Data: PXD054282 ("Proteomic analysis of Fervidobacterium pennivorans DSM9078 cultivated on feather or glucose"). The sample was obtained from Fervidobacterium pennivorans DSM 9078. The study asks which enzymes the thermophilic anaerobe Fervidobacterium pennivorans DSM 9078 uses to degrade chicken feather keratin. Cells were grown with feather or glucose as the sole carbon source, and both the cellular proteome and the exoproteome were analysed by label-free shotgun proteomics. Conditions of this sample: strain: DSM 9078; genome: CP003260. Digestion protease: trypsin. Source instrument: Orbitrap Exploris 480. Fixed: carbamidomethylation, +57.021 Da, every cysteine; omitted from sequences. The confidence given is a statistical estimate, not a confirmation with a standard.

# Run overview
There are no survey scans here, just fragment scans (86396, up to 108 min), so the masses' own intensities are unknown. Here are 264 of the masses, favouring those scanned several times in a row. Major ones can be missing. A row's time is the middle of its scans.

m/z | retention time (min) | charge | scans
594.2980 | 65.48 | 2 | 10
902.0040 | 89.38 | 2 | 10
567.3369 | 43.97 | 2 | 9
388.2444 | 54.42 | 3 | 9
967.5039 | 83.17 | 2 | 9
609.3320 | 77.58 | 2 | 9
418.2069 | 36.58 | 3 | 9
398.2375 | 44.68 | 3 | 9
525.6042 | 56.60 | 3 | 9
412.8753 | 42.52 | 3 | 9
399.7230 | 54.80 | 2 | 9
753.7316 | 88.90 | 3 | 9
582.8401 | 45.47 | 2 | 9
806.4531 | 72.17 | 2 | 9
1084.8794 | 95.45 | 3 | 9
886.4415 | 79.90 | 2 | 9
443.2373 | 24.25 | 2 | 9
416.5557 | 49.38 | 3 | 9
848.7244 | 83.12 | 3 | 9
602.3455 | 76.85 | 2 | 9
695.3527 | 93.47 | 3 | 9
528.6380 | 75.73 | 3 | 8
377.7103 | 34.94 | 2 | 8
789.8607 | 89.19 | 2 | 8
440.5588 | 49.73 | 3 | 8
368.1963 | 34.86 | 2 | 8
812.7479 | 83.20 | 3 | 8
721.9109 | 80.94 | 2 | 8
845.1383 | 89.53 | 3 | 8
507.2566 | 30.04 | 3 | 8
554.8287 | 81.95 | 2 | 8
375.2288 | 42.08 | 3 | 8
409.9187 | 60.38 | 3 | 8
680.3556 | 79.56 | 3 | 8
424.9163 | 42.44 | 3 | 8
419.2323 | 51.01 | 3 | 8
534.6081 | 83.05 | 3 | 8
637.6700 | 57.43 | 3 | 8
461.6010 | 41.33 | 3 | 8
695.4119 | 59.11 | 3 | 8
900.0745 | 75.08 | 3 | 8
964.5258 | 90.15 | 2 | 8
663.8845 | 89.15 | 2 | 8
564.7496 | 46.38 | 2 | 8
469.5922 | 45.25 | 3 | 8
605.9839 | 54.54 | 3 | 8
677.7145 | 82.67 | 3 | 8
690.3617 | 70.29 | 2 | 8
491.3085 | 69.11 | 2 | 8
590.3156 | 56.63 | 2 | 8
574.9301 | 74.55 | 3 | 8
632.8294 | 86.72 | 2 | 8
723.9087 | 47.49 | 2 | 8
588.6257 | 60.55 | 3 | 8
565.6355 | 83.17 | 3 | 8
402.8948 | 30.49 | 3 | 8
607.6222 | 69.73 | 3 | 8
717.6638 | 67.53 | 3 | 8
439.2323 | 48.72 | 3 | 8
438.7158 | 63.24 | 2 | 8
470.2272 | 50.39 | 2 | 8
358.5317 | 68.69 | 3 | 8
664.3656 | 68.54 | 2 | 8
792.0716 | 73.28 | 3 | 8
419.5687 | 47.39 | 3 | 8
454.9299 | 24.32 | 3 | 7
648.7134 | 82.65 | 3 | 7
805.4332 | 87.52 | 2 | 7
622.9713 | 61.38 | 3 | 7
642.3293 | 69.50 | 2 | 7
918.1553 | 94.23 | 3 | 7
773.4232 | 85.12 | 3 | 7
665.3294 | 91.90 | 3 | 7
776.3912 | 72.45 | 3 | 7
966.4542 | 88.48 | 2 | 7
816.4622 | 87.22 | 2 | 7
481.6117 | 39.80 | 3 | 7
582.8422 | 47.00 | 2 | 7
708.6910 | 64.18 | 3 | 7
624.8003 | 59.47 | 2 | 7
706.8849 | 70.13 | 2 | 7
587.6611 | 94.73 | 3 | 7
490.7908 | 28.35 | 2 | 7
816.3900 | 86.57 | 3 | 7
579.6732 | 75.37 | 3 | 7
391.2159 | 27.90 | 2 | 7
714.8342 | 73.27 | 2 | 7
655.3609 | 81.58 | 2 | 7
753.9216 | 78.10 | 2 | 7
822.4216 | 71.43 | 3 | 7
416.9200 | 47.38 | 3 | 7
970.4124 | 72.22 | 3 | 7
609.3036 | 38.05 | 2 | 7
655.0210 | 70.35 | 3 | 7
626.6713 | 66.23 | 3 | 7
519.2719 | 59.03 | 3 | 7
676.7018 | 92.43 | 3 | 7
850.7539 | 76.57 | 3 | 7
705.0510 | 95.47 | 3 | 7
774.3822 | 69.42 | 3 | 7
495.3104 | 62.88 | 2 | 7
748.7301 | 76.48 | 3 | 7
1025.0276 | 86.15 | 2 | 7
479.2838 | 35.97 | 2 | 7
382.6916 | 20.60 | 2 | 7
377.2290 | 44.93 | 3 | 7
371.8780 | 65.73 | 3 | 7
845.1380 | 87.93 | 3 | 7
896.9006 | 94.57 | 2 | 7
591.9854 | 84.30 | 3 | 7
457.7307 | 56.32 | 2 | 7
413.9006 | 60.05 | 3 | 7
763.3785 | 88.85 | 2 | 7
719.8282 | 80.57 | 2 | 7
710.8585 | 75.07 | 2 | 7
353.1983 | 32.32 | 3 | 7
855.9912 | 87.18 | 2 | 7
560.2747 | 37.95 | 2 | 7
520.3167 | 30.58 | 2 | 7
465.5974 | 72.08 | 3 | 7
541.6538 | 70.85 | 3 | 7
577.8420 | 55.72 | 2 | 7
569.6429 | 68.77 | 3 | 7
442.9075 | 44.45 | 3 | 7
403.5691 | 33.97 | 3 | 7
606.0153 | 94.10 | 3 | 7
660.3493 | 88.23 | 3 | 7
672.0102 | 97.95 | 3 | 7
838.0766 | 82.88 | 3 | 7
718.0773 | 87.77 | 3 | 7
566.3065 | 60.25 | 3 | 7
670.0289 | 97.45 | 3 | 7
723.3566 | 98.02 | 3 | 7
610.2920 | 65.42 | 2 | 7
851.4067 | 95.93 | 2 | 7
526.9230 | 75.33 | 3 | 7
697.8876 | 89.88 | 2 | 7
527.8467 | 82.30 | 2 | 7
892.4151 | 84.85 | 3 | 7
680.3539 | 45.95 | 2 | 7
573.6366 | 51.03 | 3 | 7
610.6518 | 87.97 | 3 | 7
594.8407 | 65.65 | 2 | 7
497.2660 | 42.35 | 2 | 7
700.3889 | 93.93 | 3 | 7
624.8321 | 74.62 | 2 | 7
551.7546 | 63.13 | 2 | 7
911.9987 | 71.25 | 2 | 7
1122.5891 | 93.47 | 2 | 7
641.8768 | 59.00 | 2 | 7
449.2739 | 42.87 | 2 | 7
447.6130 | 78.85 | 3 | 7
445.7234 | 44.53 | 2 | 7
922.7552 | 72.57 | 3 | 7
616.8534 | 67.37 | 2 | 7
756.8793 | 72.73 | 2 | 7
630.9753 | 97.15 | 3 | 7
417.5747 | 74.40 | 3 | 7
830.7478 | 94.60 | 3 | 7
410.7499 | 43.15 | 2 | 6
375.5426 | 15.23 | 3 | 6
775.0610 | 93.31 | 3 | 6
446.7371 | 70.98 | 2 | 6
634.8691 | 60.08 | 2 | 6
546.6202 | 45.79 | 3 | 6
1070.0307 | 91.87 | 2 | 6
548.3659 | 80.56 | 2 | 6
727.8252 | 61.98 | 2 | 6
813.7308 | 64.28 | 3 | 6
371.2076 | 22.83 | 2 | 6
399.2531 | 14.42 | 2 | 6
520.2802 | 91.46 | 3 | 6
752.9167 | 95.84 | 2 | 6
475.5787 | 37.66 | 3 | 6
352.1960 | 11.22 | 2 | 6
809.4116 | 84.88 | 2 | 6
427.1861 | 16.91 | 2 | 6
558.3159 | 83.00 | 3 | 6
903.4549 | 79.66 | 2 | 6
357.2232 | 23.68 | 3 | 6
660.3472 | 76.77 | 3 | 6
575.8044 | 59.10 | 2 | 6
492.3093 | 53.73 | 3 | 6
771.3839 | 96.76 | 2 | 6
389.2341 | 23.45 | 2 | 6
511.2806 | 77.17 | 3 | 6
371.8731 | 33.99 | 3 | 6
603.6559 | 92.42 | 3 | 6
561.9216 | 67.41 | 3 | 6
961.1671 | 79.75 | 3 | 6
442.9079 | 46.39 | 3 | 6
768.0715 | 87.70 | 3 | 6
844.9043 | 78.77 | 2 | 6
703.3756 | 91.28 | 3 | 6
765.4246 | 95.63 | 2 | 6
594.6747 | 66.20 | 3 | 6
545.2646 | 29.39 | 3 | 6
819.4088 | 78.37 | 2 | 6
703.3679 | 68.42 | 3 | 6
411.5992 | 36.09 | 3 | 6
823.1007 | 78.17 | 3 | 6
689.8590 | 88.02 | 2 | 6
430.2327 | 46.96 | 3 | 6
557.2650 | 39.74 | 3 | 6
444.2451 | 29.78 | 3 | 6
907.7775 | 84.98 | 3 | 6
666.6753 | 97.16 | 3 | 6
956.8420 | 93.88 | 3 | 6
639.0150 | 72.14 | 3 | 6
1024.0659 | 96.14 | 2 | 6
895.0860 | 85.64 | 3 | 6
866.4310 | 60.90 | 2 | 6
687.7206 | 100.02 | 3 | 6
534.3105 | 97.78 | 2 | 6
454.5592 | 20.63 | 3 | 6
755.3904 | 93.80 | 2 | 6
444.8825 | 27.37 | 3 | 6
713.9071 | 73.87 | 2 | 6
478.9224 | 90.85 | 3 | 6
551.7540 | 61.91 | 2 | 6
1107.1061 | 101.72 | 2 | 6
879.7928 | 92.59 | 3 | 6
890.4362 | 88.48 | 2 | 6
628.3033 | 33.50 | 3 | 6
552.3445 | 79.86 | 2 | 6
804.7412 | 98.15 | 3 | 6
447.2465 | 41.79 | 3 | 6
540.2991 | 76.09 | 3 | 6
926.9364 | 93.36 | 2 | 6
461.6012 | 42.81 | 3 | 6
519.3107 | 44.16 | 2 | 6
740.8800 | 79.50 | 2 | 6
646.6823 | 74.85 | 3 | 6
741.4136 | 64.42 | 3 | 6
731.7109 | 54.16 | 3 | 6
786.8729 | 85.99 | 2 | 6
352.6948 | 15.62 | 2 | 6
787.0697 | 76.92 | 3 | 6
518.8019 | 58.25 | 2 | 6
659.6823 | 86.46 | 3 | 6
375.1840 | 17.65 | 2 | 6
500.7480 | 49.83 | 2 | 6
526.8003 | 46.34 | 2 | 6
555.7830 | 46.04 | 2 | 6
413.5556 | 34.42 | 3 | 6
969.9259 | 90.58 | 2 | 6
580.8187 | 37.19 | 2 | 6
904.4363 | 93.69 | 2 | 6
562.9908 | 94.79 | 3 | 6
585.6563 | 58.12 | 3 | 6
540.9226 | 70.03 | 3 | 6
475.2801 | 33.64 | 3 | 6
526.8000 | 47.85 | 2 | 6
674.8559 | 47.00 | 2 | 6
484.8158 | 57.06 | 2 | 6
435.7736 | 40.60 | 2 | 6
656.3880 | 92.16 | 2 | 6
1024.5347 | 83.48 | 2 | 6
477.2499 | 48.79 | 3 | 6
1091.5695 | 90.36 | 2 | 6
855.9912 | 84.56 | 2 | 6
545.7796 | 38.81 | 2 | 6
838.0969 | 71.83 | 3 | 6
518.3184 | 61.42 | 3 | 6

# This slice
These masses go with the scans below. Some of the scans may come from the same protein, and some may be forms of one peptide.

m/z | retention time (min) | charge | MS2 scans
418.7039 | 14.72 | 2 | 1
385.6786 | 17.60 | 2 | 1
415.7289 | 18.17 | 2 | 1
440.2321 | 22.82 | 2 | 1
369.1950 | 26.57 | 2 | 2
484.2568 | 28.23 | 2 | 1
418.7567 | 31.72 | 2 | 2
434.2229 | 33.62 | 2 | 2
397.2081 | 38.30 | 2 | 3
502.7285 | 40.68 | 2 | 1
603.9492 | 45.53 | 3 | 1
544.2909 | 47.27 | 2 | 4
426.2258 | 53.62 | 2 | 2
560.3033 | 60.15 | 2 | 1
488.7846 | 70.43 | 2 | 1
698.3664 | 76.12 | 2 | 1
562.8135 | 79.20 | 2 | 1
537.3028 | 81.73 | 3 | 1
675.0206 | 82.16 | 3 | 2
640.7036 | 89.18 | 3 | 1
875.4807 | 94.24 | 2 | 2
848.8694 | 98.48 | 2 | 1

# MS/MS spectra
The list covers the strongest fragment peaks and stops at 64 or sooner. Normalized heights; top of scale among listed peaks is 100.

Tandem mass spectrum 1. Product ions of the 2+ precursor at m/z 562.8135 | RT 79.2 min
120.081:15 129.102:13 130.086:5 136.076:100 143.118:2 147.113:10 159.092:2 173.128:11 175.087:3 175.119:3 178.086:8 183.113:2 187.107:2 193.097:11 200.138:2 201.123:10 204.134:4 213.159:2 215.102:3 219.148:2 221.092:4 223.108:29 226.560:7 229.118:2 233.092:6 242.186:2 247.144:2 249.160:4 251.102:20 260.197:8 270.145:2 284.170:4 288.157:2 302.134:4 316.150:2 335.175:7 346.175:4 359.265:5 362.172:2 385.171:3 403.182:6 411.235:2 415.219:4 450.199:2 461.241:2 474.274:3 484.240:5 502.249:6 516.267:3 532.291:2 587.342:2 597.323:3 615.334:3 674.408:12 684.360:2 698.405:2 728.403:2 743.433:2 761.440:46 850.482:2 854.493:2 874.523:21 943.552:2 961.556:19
Candidate peptides:
- YSISLSDVLK | 99%
Protein: Glycosyl transferase (Ferpe_0112, H9U9T0)
Marked peaks:
m/z 129.102: y1-H2O
m/z 130.086: y1-NH3
m/z 136.076: Y immonium
m/z 147.113: y1
m/z 173.128: internal-SI-CO
m/z 183.113: internal-SI-H2O
m/z 187.107: internal-DV-CO
m/z 201.123: internal-SI
m/z 213.159: internal-VL
m/z 215.102: internal-DV
m/z 223.108: a2
m/z 233.092: b2-H2O
m/z 242.186: y2-H2O
m/z 251.102: b2
m/z 260.197: y2
m/z 270.145: internal-SIS-H2O
m/z 288.157: internal-SIS
m/z 302.134: internal-SDV
m/z 316.150: internal-LSD
m/z 346.175: b3-H2O
m/z 359.265: y3
m/z 403.182: internal-SLSD
m/z 415.219: internal-LSDV
m/z 674.408: y6
m/z 743.433: y7-H2O
m/z 761.440: y7
m/z 874.523: y8
m/z 943.552: y9-H2O
m/z 961.556: y9

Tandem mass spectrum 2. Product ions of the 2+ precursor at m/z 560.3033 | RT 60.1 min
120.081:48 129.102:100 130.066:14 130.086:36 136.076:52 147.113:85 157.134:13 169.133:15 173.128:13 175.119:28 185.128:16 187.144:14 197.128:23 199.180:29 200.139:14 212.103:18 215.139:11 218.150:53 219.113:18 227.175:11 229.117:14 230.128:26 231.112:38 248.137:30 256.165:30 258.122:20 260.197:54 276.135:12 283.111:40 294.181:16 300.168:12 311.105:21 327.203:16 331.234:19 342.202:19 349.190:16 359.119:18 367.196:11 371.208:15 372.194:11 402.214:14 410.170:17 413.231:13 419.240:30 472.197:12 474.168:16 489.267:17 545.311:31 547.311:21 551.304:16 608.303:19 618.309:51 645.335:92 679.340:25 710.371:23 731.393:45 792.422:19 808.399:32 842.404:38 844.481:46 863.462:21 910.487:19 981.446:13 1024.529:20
Candidate peptides:
- QFLIENDIK | 99%
Protein: Glycosyl transferase (Ferpe_0112, H9U9T0)
Marked peaks:
m/z 120.081: F immonium
m/z 129.102: y1-H2O
m/z 130.086: y1-NH3
m/z 147.113: y1
m/z 248.137: a2
m/z 258.122: b2-H2O
m/z 260.197: y2
m/z 276.135: b2
m/z 359.119: internal-END
m/z 371.208: b3-H2O
m/z 372.194: b3-NH3
m/z 489.267: y4
m/z 551.304: prec-H2O++
m/z 618.309: y5
m/z 731.393: y6
m/z 842.404: b7-H2O
m/z 844.481: y7
Probable second peptide in the scan: AAIALAAGADFK/2 at m/z 559.81, with b3 256.165, y2 294.181, b4 327.203, y6 608.303, y7 679.340, y8 792.422, y9 863.462

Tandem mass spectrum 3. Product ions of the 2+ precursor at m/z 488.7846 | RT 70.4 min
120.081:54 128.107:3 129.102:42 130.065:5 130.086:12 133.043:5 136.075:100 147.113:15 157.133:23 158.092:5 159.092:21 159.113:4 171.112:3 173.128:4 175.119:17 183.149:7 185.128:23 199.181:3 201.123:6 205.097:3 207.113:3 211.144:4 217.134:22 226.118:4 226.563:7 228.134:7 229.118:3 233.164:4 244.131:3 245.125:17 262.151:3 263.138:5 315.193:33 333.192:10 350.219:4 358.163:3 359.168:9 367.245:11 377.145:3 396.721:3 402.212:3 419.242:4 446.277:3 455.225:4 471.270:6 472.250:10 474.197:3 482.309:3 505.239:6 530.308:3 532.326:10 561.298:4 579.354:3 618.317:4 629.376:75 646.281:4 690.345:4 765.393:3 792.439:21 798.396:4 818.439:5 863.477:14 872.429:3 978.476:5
Candidate peptides:
- LAYPIRPF | 99%
Protein: Uncharacterized protein (Ferpe_0449, H9UAP6)
Marked peaks:
m/z 120.081: F immonium
m/z 136.075: Y immonium
m/z 157.133: a2
m/z 183.149: internal-PI-CO
m/z 185.128: b2
m/z 211.144: internal-PI
m/z 263.138: y2
m/z 315.193: y5++
m/z 367.245: internal-PIR
m/z 396.721: y6++
m/z 402.212: y3-NH3
m/z 419.242: y3
m/z 530.308: internal-YPIR
m/z 532.326: y4
m/z 629.376: y5
m/z 792.439: y6
m/z 863.477: y7

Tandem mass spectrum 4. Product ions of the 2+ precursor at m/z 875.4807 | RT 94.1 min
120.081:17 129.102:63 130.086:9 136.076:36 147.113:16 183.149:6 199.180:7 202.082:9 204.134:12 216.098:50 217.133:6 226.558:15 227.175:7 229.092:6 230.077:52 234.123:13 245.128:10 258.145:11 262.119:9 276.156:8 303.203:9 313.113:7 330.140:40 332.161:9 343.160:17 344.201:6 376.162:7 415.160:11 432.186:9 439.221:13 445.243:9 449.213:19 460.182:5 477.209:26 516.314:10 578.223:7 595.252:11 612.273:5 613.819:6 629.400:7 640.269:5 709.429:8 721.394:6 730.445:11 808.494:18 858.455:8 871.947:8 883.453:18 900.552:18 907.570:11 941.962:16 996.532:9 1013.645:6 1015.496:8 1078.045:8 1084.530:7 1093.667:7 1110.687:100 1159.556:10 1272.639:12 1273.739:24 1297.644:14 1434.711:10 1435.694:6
Candidate peptides:
- TNNFYPLGLTLNVVGK | 99%
Protein: Uncharacterized protein (Ferpe_0449, H9UAP6)
Marked peaks:
m/z 120.081: F immonium
m/z 129.102: y1-H2O
m/z 130.086: y1-NH3
m/z 136.076: Y immonium
m/z 147.113: y1
m/z 204.134: y2
m/z 216.098: b2
m/z 229.092: internal-NN
m/z 234.123: internal-NF-CO
m/z 262.119: internal-NF
m/z 303.203: y3
m/z 313.113: b3-NH3
m/z 330.140: b3
m/z 376.162: internal-NNF
m/z 449.213: a4
m/z 460.182: b4-NH3
m/z 477.209: b4
m/z 516.314: y5
m/z 612.273: a5
m/z 629.400: y6
m/z 640.269: b5
m/z 730.445: y7
m/z 900.552: y9
m/z 1093.667: y11-NH3
m/z 1110.687: y11
m/z 1273.739: y12
Probable second peptide in the scan: NDIKPFVTLYHWDLPYALYEK/3 at m/z 875.78, with b2 230.077, y2 276.156, b3 343.160, y3 439.221, y7 883.453, y10 1297.644, y11 1434.711

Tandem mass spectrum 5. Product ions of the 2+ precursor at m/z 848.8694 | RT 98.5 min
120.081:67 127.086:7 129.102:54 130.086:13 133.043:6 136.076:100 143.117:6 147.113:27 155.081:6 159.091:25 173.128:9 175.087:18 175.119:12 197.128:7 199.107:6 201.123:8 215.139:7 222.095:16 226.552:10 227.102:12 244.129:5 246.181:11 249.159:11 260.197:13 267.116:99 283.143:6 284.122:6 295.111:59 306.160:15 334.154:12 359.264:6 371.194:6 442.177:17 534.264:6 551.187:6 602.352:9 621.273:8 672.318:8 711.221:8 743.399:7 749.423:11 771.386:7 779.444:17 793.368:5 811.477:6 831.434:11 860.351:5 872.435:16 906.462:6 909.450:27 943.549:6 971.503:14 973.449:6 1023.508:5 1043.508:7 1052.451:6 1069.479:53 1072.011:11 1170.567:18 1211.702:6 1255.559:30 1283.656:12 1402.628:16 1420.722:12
Candidate peptides:
- MYFWCCFNEVLK | 99%
Protein: Glycosyl transferase (Ferpe_0112, H9U9T0)
Marked peaks:
m/z 120.081: F immonium
m/z 129.102: y1-H2O
m/z 130.086: y1-NH3
m/z 133.043: C(cam) immonium
m/z 136.076: Y immonium
m/z 147.113: y1
m/z 159.091: W immonium
m/z 260.197: y2
m/z 267.116: a2
m/z 295.111: b2
m/z 306.160: internal-FW-CO
m/z 334.154: internal-FW
m/z 359.264: y3
m/z 442.177: b3
m/z 602.352: y5
m/z 749.423: y6
m/z 909.450: y7
m/z 1052.451: y8-NH3
m/z 1069.479: y8
m/z 1255.559: y9
m/z 1402.628: y10

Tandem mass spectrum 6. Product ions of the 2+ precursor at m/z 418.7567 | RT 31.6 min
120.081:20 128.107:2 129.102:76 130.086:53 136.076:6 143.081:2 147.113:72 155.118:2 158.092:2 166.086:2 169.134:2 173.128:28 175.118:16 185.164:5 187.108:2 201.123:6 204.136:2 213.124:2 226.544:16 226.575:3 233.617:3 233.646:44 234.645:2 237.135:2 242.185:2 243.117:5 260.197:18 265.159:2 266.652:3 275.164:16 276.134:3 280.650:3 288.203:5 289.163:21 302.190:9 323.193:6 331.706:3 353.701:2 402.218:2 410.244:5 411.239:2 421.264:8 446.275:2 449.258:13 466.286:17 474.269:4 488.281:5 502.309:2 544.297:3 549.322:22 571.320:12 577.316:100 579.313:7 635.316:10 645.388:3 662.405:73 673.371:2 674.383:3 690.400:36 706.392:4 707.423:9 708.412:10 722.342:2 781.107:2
Candidate peptides: unidentified

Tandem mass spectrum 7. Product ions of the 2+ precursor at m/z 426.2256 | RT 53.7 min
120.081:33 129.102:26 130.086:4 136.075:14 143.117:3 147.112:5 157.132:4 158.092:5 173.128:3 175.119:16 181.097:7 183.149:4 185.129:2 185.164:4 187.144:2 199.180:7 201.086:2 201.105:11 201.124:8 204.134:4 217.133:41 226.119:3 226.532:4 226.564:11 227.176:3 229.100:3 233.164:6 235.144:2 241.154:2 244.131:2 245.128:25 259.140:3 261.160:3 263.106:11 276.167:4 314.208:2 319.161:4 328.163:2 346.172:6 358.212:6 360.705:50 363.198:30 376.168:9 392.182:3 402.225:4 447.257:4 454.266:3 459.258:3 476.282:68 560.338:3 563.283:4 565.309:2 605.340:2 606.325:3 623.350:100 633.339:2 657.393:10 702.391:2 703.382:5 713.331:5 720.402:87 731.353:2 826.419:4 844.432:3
Candidate peptides:
- MPFLSTR | 99%
Protein: Glycosyl transferase (Ferpe_0112, H9U9T0)
Marked peaks:
m/z 120.081: F immonium
m/z 158.092: y1-NH3
m/z 173.128: internal-LS-CO
m/z 175.119: y1
m/z 201.105: a2
m/z 201.124: internal-LS
m/z 217.133: internal-PF-CO
m/z 229.100: b2
m/z 233.164: internal-FL-CO
m/z 245.128: internal-PF
m/z 259.140: y2-NH3
m/z 261.160: internal-FL
m/z 276.167: y2
m/z 346.172: y3-NH3
m/z 358.212: internal-PFL
m/z 360.705: y6++
m/z 363.198: y3
m/z 376.168: b3
m/z 459.258: y4-NH3
m/z 476.282: y4
m/z 605.340: y5-H2O
m/z 606.325: y5-NH3
m/z 623.350: y5
m/z 702.391: y6-H2O
m/z 703.382: y6-NH3
m/z 720.402: y6

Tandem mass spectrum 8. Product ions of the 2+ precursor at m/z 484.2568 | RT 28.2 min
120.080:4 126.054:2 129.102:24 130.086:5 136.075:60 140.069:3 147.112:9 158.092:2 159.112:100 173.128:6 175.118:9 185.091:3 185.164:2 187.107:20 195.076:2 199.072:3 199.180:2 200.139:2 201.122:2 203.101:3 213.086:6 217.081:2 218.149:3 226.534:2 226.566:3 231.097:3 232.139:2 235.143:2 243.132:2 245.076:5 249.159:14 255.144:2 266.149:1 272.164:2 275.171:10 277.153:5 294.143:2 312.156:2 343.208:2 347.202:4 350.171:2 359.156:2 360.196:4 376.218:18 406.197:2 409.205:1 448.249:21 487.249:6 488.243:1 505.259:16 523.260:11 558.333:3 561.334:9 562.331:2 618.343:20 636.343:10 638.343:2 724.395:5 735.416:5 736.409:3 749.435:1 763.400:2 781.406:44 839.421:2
Candidate peptides:
- SVYLETGAK | 99%
Protein: Glycosyl transferase (Ferpe_0112, H9U9T0)
Marked peaks:
m/z 129.102: y1-H2O
m/z 130.086: y1-NH3
m/z 136.075: Y immonium
m/z 147.112: y1
m/z 159.112: a2
m/z 187.107: b2
m/z 200.139: y2-H2O
m/z 201.122: y2-NH3
m/z 203.101: internal-ET-CO
m/z 213.086: internal-ET-H2O
m/z 218.149: y2
m/z 231.097: internal-ET
m/z 243.132: internal-LE
m/z 249.159: internal-YL-CO
m/z 275.171: y3
m/z 277.153: internal-YL
m/z 350.171: b3
m/z 359.156: internal-ETGA
m/z 376.218: y4
m/z 406.197: internal-YLE
m/z 487.249: y5-H2O
m/z 505.259: y5
m/z 618.343: y6
m/z 763.400: y7-H2O
m/z 781.406: y7

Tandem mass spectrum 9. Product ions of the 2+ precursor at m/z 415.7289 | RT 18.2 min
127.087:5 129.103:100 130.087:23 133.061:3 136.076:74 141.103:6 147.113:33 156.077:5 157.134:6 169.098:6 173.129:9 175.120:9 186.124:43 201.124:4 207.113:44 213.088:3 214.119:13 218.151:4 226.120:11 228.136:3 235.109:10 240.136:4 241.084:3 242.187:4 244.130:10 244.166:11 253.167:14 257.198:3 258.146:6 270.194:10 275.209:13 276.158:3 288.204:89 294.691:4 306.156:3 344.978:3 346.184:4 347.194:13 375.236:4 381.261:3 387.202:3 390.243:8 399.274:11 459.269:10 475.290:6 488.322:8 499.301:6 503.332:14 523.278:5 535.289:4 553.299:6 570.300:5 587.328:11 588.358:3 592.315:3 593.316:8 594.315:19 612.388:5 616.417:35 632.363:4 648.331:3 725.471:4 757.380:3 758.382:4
Candidate peptides:
- GSVQLNGR | 45%
- another sequence or form | 55%
Protein: Uncharacterized protein (Ferpe_0449, H9UAP6), if the peptide is right
Marked peaks:
m/z 175.120: y1
m/z 226.120: b3-H2O
m/z 244.130: b3
m/z 346.184: y3
m/z 459.269: y4
m/z 570.300: y5-NH3
m/z 587.328: y5

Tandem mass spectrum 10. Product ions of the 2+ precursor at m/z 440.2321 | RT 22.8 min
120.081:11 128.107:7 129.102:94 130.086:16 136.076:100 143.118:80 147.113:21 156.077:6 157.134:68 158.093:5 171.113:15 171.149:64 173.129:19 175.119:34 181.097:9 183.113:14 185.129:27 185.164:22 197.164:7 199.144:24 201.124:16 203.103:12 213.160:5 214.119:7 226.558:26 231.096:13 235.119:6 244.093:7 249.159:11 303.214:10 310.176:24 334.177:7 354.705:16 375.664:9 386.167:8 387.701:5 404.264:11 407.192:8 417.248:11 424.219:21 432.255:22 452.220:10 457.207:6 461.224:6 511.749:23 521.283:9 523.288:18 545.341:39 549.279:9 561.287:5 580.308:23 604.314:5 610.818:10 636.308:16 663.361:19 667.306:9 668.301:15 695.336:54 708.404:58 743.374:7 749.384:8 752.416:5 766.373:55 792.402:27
Candidate peptides:
- LAGDVNYK | 99%
Protein: Uncharacterized protein (Ferpe_0449, H9UAP6)
Marked peaks:
m/z 129.102: y1-H2O
m/z 130.086: y1-NH3
m/z 136.076: Y immonium
m/z 147.113: y1
m/z 157.134: a2
m/z 185.129: b2
m/z 244.093: internal-AGD
m/z 310.176: y2
m/z 386.167: internal-GDVN
m/z 407.192: y3-NH3
m/z 424.219: y3
m/z 523.288: y4
m/z 695.336: y6
m/z 766.373: y7

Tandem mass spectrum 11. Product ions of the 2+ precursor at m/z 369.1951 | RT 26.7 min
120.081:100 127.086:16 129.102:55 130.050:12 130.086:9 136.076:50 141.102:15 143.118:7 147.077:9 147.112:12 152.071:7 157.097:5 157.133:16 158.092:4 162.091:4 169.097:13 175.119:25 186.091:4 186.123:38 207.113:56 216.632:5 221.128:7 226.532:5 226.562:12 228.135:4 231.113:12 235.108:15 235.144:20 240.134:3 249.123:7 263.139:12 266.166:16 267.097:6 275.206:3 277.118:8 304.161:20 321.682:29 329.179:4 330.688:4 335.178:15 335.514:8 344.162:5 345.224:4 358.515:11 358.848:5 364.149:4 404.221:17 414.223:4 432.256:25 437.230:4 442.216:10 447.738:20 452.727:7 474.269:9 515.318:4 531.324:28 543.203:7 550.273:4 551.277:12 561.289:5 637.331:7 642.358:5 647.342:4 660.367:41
Candidate peptides: no peptide assigned

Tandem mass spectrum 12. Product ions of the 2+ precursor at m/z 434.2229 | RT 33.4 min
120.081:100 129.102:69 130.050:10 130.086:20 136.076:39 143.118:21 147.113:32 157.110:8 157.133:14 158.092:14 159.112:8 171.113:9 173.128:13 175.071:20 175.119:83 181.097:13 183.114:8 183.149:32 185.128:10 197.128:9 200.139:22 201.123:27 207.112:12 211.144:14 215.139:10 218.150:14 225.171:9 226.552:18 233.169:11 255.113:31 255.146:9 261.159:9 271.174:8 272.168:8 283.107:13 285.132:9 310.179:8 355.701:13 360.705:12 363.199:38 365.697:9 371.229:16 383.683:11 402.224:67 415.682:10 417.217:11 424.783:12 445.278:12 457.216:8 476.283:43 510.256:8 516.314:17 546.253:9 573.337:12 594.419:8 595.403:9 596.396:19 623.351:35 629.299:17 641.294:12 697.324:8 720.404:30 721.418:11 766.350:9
Against scan 7, this peptide measures about 15.99 Da heavier. Shared peaks include that scan's y1, y3, y4, y5, y6 and y6++.
Candidate peptides:
- M[+15.9949]PFLSTR | 99%
Protein: Glycosyl transferase (Ferpe_0112, H9U9T0)
Marked peaks:
m/z 120.081: F immonium
m/z 157.110: y1-H2O
m/z 158.092: y1-NH3
m/z 175.119: y1
m/z 181.097: b2-CH4SO
m/z 360.705: y6++
m/z 363.199: y3
m/z 402.224: prec-CH4SO++
m/z 476.283: y4
m/z 623.351: y5
m/z 720.404: y6

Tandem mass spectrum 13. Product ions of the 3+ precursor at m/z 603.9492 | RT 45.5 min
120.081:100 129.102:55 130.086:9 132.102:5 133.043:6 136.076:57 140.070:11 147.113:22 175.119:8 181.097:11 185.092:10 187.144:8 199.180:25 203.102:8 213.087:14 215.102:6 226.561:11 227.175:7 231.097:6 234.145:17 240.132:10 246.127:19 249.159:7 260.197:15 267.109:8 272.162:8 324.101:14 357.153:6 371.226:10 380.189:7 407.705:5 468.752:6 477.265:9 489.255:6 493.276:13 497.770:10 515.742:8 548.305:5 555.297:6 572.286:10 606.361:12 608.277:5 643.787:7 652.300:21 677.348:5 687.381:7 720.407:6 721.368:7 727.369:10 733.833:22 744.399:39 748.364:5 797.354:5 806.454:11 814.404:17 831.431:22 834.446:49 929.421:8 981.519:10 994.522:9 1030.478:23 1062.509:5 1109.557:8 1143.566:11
Candidate peptides:
- ETIYCITDHENSLSK | 99%
Protein: Glycosyl transferase (Ferpe_0112, H9U9T0)
Marked peaks:
m/z 129.102: y1-H2O
m/z 130.086: y1-NH3
m/z 133.043: C(cam) immonium
m/z 136.076: Y immonium
m/z 147.113: y1
m/z 203.102: a2
m/z 213.087: b2-H2O
m/z 231.097: b2
m/z 234.145: y2
m/z 407.705: y7++
m/z 515.742: y9++
m/z 548.305: y5
m/z 572.286: y10++
m/z 643.787: y11-NH3++
m/z 652.300: y11++
m/z 677.348: y6
m/z 733.833: y12++
m/z 814.404: y7
m/z 929.421: y8
m/z 1030.478: y9
m/z 1143.566: y10

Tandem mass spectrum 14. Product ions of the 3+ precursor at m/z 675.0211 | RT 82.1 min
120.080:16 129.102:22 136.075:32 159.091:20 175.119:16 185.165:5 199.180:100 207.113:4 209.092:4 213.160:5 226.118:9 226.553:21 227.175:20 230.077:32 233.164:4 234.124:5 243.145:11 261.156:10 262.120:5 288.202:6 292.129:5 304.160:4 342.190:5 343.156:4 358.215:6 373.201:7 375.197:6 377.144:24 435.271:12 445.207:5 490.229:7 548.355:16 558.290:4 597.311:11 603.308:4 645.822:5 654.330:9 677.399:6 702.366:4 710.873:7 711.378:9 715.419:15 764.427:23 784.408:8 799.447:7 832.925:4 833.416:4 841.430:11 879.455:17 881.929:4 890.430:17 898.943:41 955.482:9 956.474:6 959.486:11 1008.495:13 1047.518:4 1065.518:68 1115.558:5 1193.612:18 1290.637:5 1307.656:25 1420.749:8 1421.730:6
Candidate peptides:
- LIDNFLNKGEDSELFLR | 99%
Protein: Glycosyl transferase (Ferpe_0112, H9U9T0)
Marked peaks:
m/z 120.080: F immonium
m/z 175.119: y1
m/z 199.180: a2
m/z 227.175: b2
m/z 230.077: internal-DN
m/z 234.124: internal-NF-CO
m/z 243.145: internal-NK
m/z 262.120: internal-NF
m/z 288.202: y2
m/z 377.144: internal-DNF
m/z 435.271: y3
m/z 490.229: internal-IDNF
m/z 548.355: y4
m/z 597.311: y10++
m/z 603.308: b5
m/z 645.822: y11-NH3++
m/z 654.330: y11++
m/z 677.399: y5
m/z 702.366: y12-NH3++
m/z 710.873: y12++
m/z 711.378: y12++ isotope
m/z 764.427: y6
m/z 784.408: y13++
m/z 841.430: y14++
m/z 879.455: y7
m/z 890.430: y15-NH3++
m/z 898.943: y15++
m/z 955.482: y16++
m/z 1008.495: y8
m/z 1047.518: y9-H2O
m/z 1065.518: y9
m/z 1193.612: y10
m/z 1290.637: y11-NH3
m/z 1307.656: y11
m/z 1420.749: y12

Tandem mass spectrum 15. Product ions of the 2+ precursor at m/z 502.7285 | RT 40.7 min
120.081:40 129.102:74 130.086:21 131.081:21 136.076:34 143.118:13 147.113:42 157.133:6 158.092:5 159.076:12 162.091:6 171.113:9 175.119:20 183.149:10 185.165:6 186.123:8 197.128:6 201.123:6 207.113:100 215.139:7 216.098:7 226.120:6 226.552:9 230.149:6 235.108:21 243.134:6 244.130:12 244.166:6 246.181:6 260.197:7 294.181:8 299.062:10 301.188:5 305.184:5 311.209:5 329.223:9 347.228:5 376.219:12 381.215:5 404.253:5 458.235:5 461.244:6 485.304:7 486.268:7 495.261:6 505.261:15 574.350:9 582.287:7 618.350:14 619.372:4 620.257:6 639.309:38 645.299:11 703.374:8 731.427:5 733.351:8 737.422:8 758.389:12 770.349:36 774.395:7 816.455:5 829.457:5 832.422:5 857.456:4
Candidate peptides:
- SFMGSGGSFK | 99%
Protein: Uncharacterized protein (Ferpe_0449, H9UAP6)
Marked peaks:
m/z 120.081: F immonium
m/z 129.102: y1-H2O
m/z 130.086: y1-NH3
m/z 147.113: y1
m/z 207.113: a2
m/z 235.108: b2
m/z 294.181: y2
m/z 381.215: y3
m/z 495.261: y5
m/z 582.287: y6
m/z 639.309: y7
m/z 770.349: y8

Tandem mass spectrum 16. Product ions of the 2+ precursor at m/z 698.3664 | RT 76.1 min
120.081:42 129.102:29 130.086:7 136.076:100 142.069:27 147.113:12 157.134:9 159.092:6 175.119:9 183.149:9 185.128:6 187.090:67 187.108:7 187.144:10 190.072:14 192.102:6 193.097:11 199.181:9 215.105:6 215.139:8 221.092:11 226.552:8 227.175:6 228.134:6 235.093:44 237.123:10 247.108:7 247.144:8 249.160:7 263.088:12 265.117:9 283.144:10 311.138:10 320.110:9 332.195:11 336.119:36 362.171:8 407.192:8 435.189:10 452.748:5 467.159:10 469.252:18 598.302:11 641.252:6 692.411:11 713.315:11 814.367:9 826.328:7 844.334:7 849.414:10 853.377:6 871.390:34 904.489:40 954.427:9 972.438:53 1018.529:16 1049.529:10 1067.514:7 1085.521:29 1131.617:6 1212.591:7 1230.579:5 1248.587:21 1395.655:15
Candidate peptides:
- YTINPDFSLAVR | 80%
- another sequence or form | 20%
Protein: Uncharacterized protein (Ferpe_0449, H9UAP6), if the peptide is right
Marked peaks:
m/z 120.081: F immonium
m/z 136.076: Y immonium
m/z 175.119: y1
m/z 237.123: a2
m/z 247.108: b2-H2O
m/z 265.117: b2
m/z 452.748: y8++
m/z 692.411: y6
m/z 904.489: y8
m/z 1018.529: y9
m/z 1131.617: y10

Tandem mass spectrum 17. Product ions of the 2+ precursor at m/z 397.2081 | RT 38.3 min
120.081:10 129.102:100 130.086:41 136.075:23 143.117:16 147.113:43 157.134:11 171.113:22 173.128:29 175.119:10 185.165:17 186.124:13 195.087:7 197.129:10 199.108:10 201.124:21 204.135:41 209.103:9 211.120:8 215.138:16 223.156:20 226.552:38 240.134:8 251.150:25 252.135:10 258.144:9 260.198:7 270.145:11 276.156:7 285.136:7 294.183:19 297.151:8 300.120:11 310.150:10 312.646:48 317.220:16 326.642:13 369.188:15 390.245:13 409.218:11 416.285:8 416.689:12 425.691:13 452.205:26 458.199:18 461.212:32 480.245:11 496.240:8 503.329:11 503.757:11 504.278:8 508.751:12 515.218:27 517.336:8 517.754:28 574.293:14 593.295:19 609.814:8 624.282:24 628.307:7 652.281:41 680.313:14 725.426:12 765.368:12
Candidate peptides:
- LSPSDFK | 90%
Protein: Glycosyl transferase (Ferpe_0112, H9U9T0)
Marked peaks:
m/z 120.081: F immonium
m/z 129.102: y1-H2O
m/z 130.086: y1-NH3
m/z 147.113: y1
m/z 173.128: a2
m/z 201.124: b2
m/z 294.183: y2
m/z 297.151: y5++
m/z 496.240: y4
m/z 593.295: y5

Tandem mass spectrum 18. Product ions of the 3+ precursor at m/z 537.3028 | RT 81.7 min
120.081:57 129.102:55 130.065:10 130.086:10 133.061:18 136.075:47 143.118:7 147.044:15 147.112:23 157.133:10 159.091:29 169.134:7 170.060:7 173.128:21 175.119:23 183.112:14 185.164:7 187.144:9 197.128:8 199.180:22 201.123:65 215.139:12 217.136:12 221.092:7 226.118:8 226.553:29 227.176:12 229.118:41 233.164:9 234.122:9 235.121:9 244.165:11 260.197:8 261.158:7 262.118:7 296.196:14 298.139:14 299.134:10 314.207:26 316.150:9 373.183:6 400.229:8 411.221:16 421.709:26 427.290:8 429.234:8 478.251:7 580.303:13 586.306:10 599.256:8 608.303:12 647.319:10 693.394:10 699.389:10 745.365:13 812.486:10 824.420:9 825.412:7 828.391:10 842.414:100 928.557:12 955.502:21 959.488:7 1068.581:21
Candidate peptides:
- IDLSIIIPHYNSPK | 98%
Protein: Glycosyl transferase (Ferpe_0112, H9U9T0)
Marked peaks:
m/z 129.102: y1-H2O
m/z 130.086: y1-NH3
m/z 136.075: Y immonium
m/z 147.112: y1
m/z 199.180: internal-II-CO
m/z 201.123: a2
m/z 227.176: internal-II
m/z 229.118: b2
m/z 235.121: internal-PH
m/z 244.165: y2
m/z 298.139: internal-DLS-H2O
m/z 299.134: internal-NSP
m/z 314.207: a3
m/z 316.150: internal-DLS
m/z 373.183: y6++
m/z 411.221: b4-H2O
m/z 421.709: y7++
m/z 427.290: internal-LSII
m/z 429.234: b4
m/z 478.251: y8++
m/z 599.256: internal-PHYNS
m/z 608.303: y5
m/z 745.365: y6
m/z 842.414: y7
m/z 955.502: y8
m/z 1068.581: y9

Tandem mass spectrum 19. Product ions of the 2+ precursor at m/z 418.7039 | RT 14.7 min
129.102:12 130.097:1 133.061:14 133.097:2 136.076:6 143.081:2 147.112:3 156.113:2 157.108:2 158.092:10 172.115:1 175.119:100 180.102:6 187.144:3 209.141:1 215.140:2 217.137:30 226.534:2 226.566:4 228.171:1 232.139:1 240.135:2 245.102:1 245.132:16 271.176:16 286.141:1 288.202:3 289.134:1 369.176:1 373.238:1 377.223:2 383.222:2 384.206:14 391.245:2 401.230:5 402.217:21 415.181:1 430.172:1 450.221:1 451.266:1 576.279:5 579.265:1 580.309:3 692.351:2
Candidate peptides: unidentified

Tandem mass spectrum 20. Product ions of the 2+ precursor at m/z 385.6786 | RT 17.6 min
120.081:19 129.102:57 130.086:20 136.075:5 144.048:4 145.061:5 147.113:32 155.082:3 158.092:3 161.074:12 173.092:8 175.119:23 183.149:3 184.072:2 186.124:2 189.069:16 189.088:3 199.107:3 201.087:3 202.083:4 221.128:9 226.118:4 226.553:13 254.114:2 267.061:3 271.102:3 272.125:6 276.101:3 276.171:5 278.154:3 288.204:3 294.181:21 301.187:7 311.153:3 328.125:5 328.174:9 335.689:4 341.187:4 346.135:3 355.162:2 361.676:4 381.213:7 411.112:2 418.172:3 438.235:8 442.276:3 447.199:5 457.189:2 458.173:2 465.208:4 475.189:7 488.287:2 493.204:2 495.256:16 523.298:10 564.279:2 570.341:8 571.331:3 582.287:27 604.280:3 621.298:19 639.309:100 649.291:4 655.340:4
Against scan 15, this peptide measures about 234.10 Da lighter. The peaks in common include scan 15's y1, y2, y3, y5, y6 and y7.
Candidate peptides:
- MGSGGSFK | 99%
Protein: Uncharacterized protein (Ferpe_0449, H9UAP6)
Marked peaks:
m/z 120.081: F immonium
m/z 129.102: y1-H2O
m/z 130.086: y1-NH3
m/z 145.061: internal-GS
m/z 147.113: y1
m/z 161.074: a2
m/z 184.072: internal-GSG-H2O
m/z 189.069: b2
m/z 202.083: internal-GSG
m/z 276.101: b3
m/z 276.171: y2-H2O
m/z 294.181: y2
m/z 311.153: y7-H2O++
m/z 381.213: y3
m/z 438.235: y4
m/z 495.256: y5
m/z 564.279: y6-H2O
m/z 582.287: y6
m/z 621.298: y7-H2O
m/z 639.309: y7

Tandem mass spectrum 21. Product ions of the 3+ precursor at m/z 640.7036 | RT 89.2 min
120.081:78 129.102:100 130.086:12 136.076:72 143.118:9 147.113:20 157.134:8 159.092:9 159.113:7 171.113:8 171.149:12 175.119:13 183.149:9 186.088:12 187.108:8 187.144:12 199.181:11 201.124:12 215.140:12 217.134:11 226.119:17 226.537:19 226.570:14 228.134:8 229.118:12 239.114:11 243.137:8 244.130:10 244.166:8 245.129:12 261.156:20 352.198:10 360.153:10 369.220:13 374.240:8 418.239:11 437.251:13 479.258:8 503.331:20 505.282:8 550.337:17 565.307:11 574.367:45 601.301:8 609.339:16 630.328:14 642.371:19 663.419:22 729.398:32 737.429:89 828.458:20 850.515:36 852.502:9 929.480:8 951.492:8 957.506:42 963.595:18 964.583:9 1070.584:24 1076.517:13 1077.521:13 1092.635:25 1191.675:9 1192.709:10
Candidate peptides:
- KVEICVVELLYASLRK | 99%
Protein: Glycosyl transferase (Ferpe_0112, H9U9T0)
Marked peaks:
m/z 129.102: y1-H2O
m/z 130.086: y1-NH3
m/z 136.076: Y immonium
m/z 147.113: y1
m/z 201.124: internal-SL
m/z 229.118: internal-VE
m/z 369.220: y6++
m/z 479.258: b8++
m/z 503.331: y4
m/z 574.367: y5
m/z 630.328: b5
m/z 729.398: b6
m/z 737.429: y6
m/z 828.458: b7
m/z 850.515: y7
m/z 957.506: b8
m/z 963.595: y8
m/z 1070.584: b9
m/z 1092.635: y9
Probable second peptide in the scan: VSGELDKIFNSYFGVSR/3 at m/z 639.99, with y1 175.119, b2 187.108, b3 244.130, y4 418.239, y5 565.307, y9 1076.517

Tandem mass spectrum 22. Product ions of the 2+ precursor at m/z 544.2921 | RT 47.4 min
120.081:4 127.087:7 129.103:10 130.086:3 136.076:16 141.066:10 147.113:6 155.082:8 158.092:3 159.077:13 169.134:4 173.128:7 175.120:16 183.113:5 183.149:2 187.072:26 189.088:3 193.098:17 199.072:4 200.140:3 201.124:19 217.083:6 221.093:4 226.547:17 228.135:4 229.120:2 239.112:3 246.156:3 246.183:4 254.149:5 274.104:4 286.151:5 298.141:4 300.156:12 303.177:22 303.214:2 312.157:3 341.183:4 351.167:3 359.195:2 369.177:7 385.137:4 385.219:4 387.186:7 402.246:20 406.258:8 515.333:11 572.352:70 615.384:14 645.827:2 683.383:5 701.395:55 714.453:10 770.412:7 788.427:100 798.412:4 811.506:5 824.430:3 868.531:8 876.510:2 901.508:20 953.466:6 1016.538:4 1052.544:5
Candidate peptides:
- ADLSEGLVGAR | 99%
Protein: Uncharacterized protein (Ferpe_0449, H9UAP6)
Marked peaks:
m/z 158.092: y1-NH3
m/z 159.077: a2
m/z 173.128: internal-LS-CO
m/z 175.120: y1
m/z 183.113: internal-LS-H2O
m/z 187.072: b2
m/z 189.088: internal-SE-CO
m/z 199.072: internal-SE-H2O
m/z 201.124: internal-LS
m/z 217.083: internal-SE
m/z 228.135: internal-VGA
m/z 229.120: internal-DL
m/z 246.156: y2
m/z 274.104: internal-SEG
m/z 286.151: y3-NH3
m/z 300.156: b3
m/z 303.177: y3
m/z 359.195: a4
m/z 369.177: b4-H2O
m/z 385.219: y4-NH3
m/z 387.186: b4
m/z 402.246: y4
m/z 515.333: y5
m/z 572.352: y6
m/z 683.383: y7-H2O
m/z 701.395: y7
m/z 770.412: y8-H2O
m/z 788.427: y8
m/z 901.508: y9
m/z 1016.538: y10
Probable second peptide in the scan: GYGPVANAIVK/2 at m/z 544.81, with y1 147.113, b2 221.093, y2 246.183, y6 615.384, y7 714.453, y8 811.506, y9 868.531

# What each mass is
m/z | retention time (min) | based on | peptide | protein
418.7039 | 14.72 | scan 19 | unassigned | -
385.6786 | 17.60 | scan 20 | MGSGGSFK | Uncharacterized protein (H9UAP6)
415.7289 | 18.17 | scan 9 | GSVQLNGR (only a guess) | Uncharacterized protein (H9UAP6), if the peptide is right
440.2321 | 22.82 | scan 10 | LAGDVNYK | Uncharacterized protein (H9UAP6)
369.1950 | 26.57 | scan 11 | unassigned | -
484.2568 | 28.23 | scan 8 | SVYLETGAK | Glycosyl transferase (H9U9T0)
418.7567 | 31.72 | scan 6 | unassigned | -
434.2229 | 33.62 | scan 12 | M[+15.9949]PFLSTR | Glycosyl transferase (H9U9T0)
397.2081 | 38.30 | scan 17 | LSPSDFK | Glycosyl transferase (H9U9T0)
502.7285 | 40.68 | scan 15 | SFMGSGGSFK | Uncharacterized protein (H9UAP6)
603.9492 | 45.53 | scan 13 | ETIYCITDHENSLSK | Glycosyl transferase (H9U9T0)
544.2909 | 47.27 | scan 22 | ADLSEGLVGAR | Uncharacterized protein (H9UAP6)
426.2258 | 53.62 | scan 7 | MPFLSTR | Glycosyl transferase (H9U9T0)
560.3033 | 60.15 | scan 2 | QFLIENDIK | Glycosyl transferase (H9U9T0)
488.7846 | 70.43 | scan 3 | LAYPIRPF | Uncharacterized protein (H9UAP6)
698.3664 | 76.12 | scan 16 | YTINPDFSLAVR (uncertain) | Uncharacterized protein (H9UAP6), if the peptide is right
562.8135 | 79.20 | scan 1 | YSISLSDVLK | Glycosyl transferase (H9U9T0)
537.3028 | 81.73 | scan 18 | IDLSIIIPHYNSPK | Glycosyl transferase (H9U9T0)
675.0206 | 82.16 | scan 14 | LIDNFLNKGEDSELFLR | Glycosyl transferase (H9U9T0)
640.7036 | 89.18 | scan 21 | KVEICVVELLYASLRK | Glycosyl transferase (H9U9T0)
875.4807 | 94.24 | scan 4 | TNNFYPLGLTLNVVGK | Uncharacterized protein (H9UAP6)
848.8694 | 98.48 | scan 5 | MYFWCCFNEVLK | Glycosyl transferase (H9U9T0)

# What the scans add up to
- Scans 1, 2, 5, 7, 8, 12, 13, 14, 17, 18 and 21: 10 peptides of Glycosyl transferase (Ferpe_0112, H9U9T0). These scans cover residues 4-17, 122-130, 140-156, 170-178, 206-220, 225-236, 245-277 and 287-293 of its 307 residues.
- Scans 3, 4, 10, 15, 20 and 22: 6 peptides of Uncharacterized protein (Ferpe_0449, H9UAP6). These scans cover residues 106-115, 159-193 and 242-249 of its 305 residues. Scans 9 and 16 may belong here too.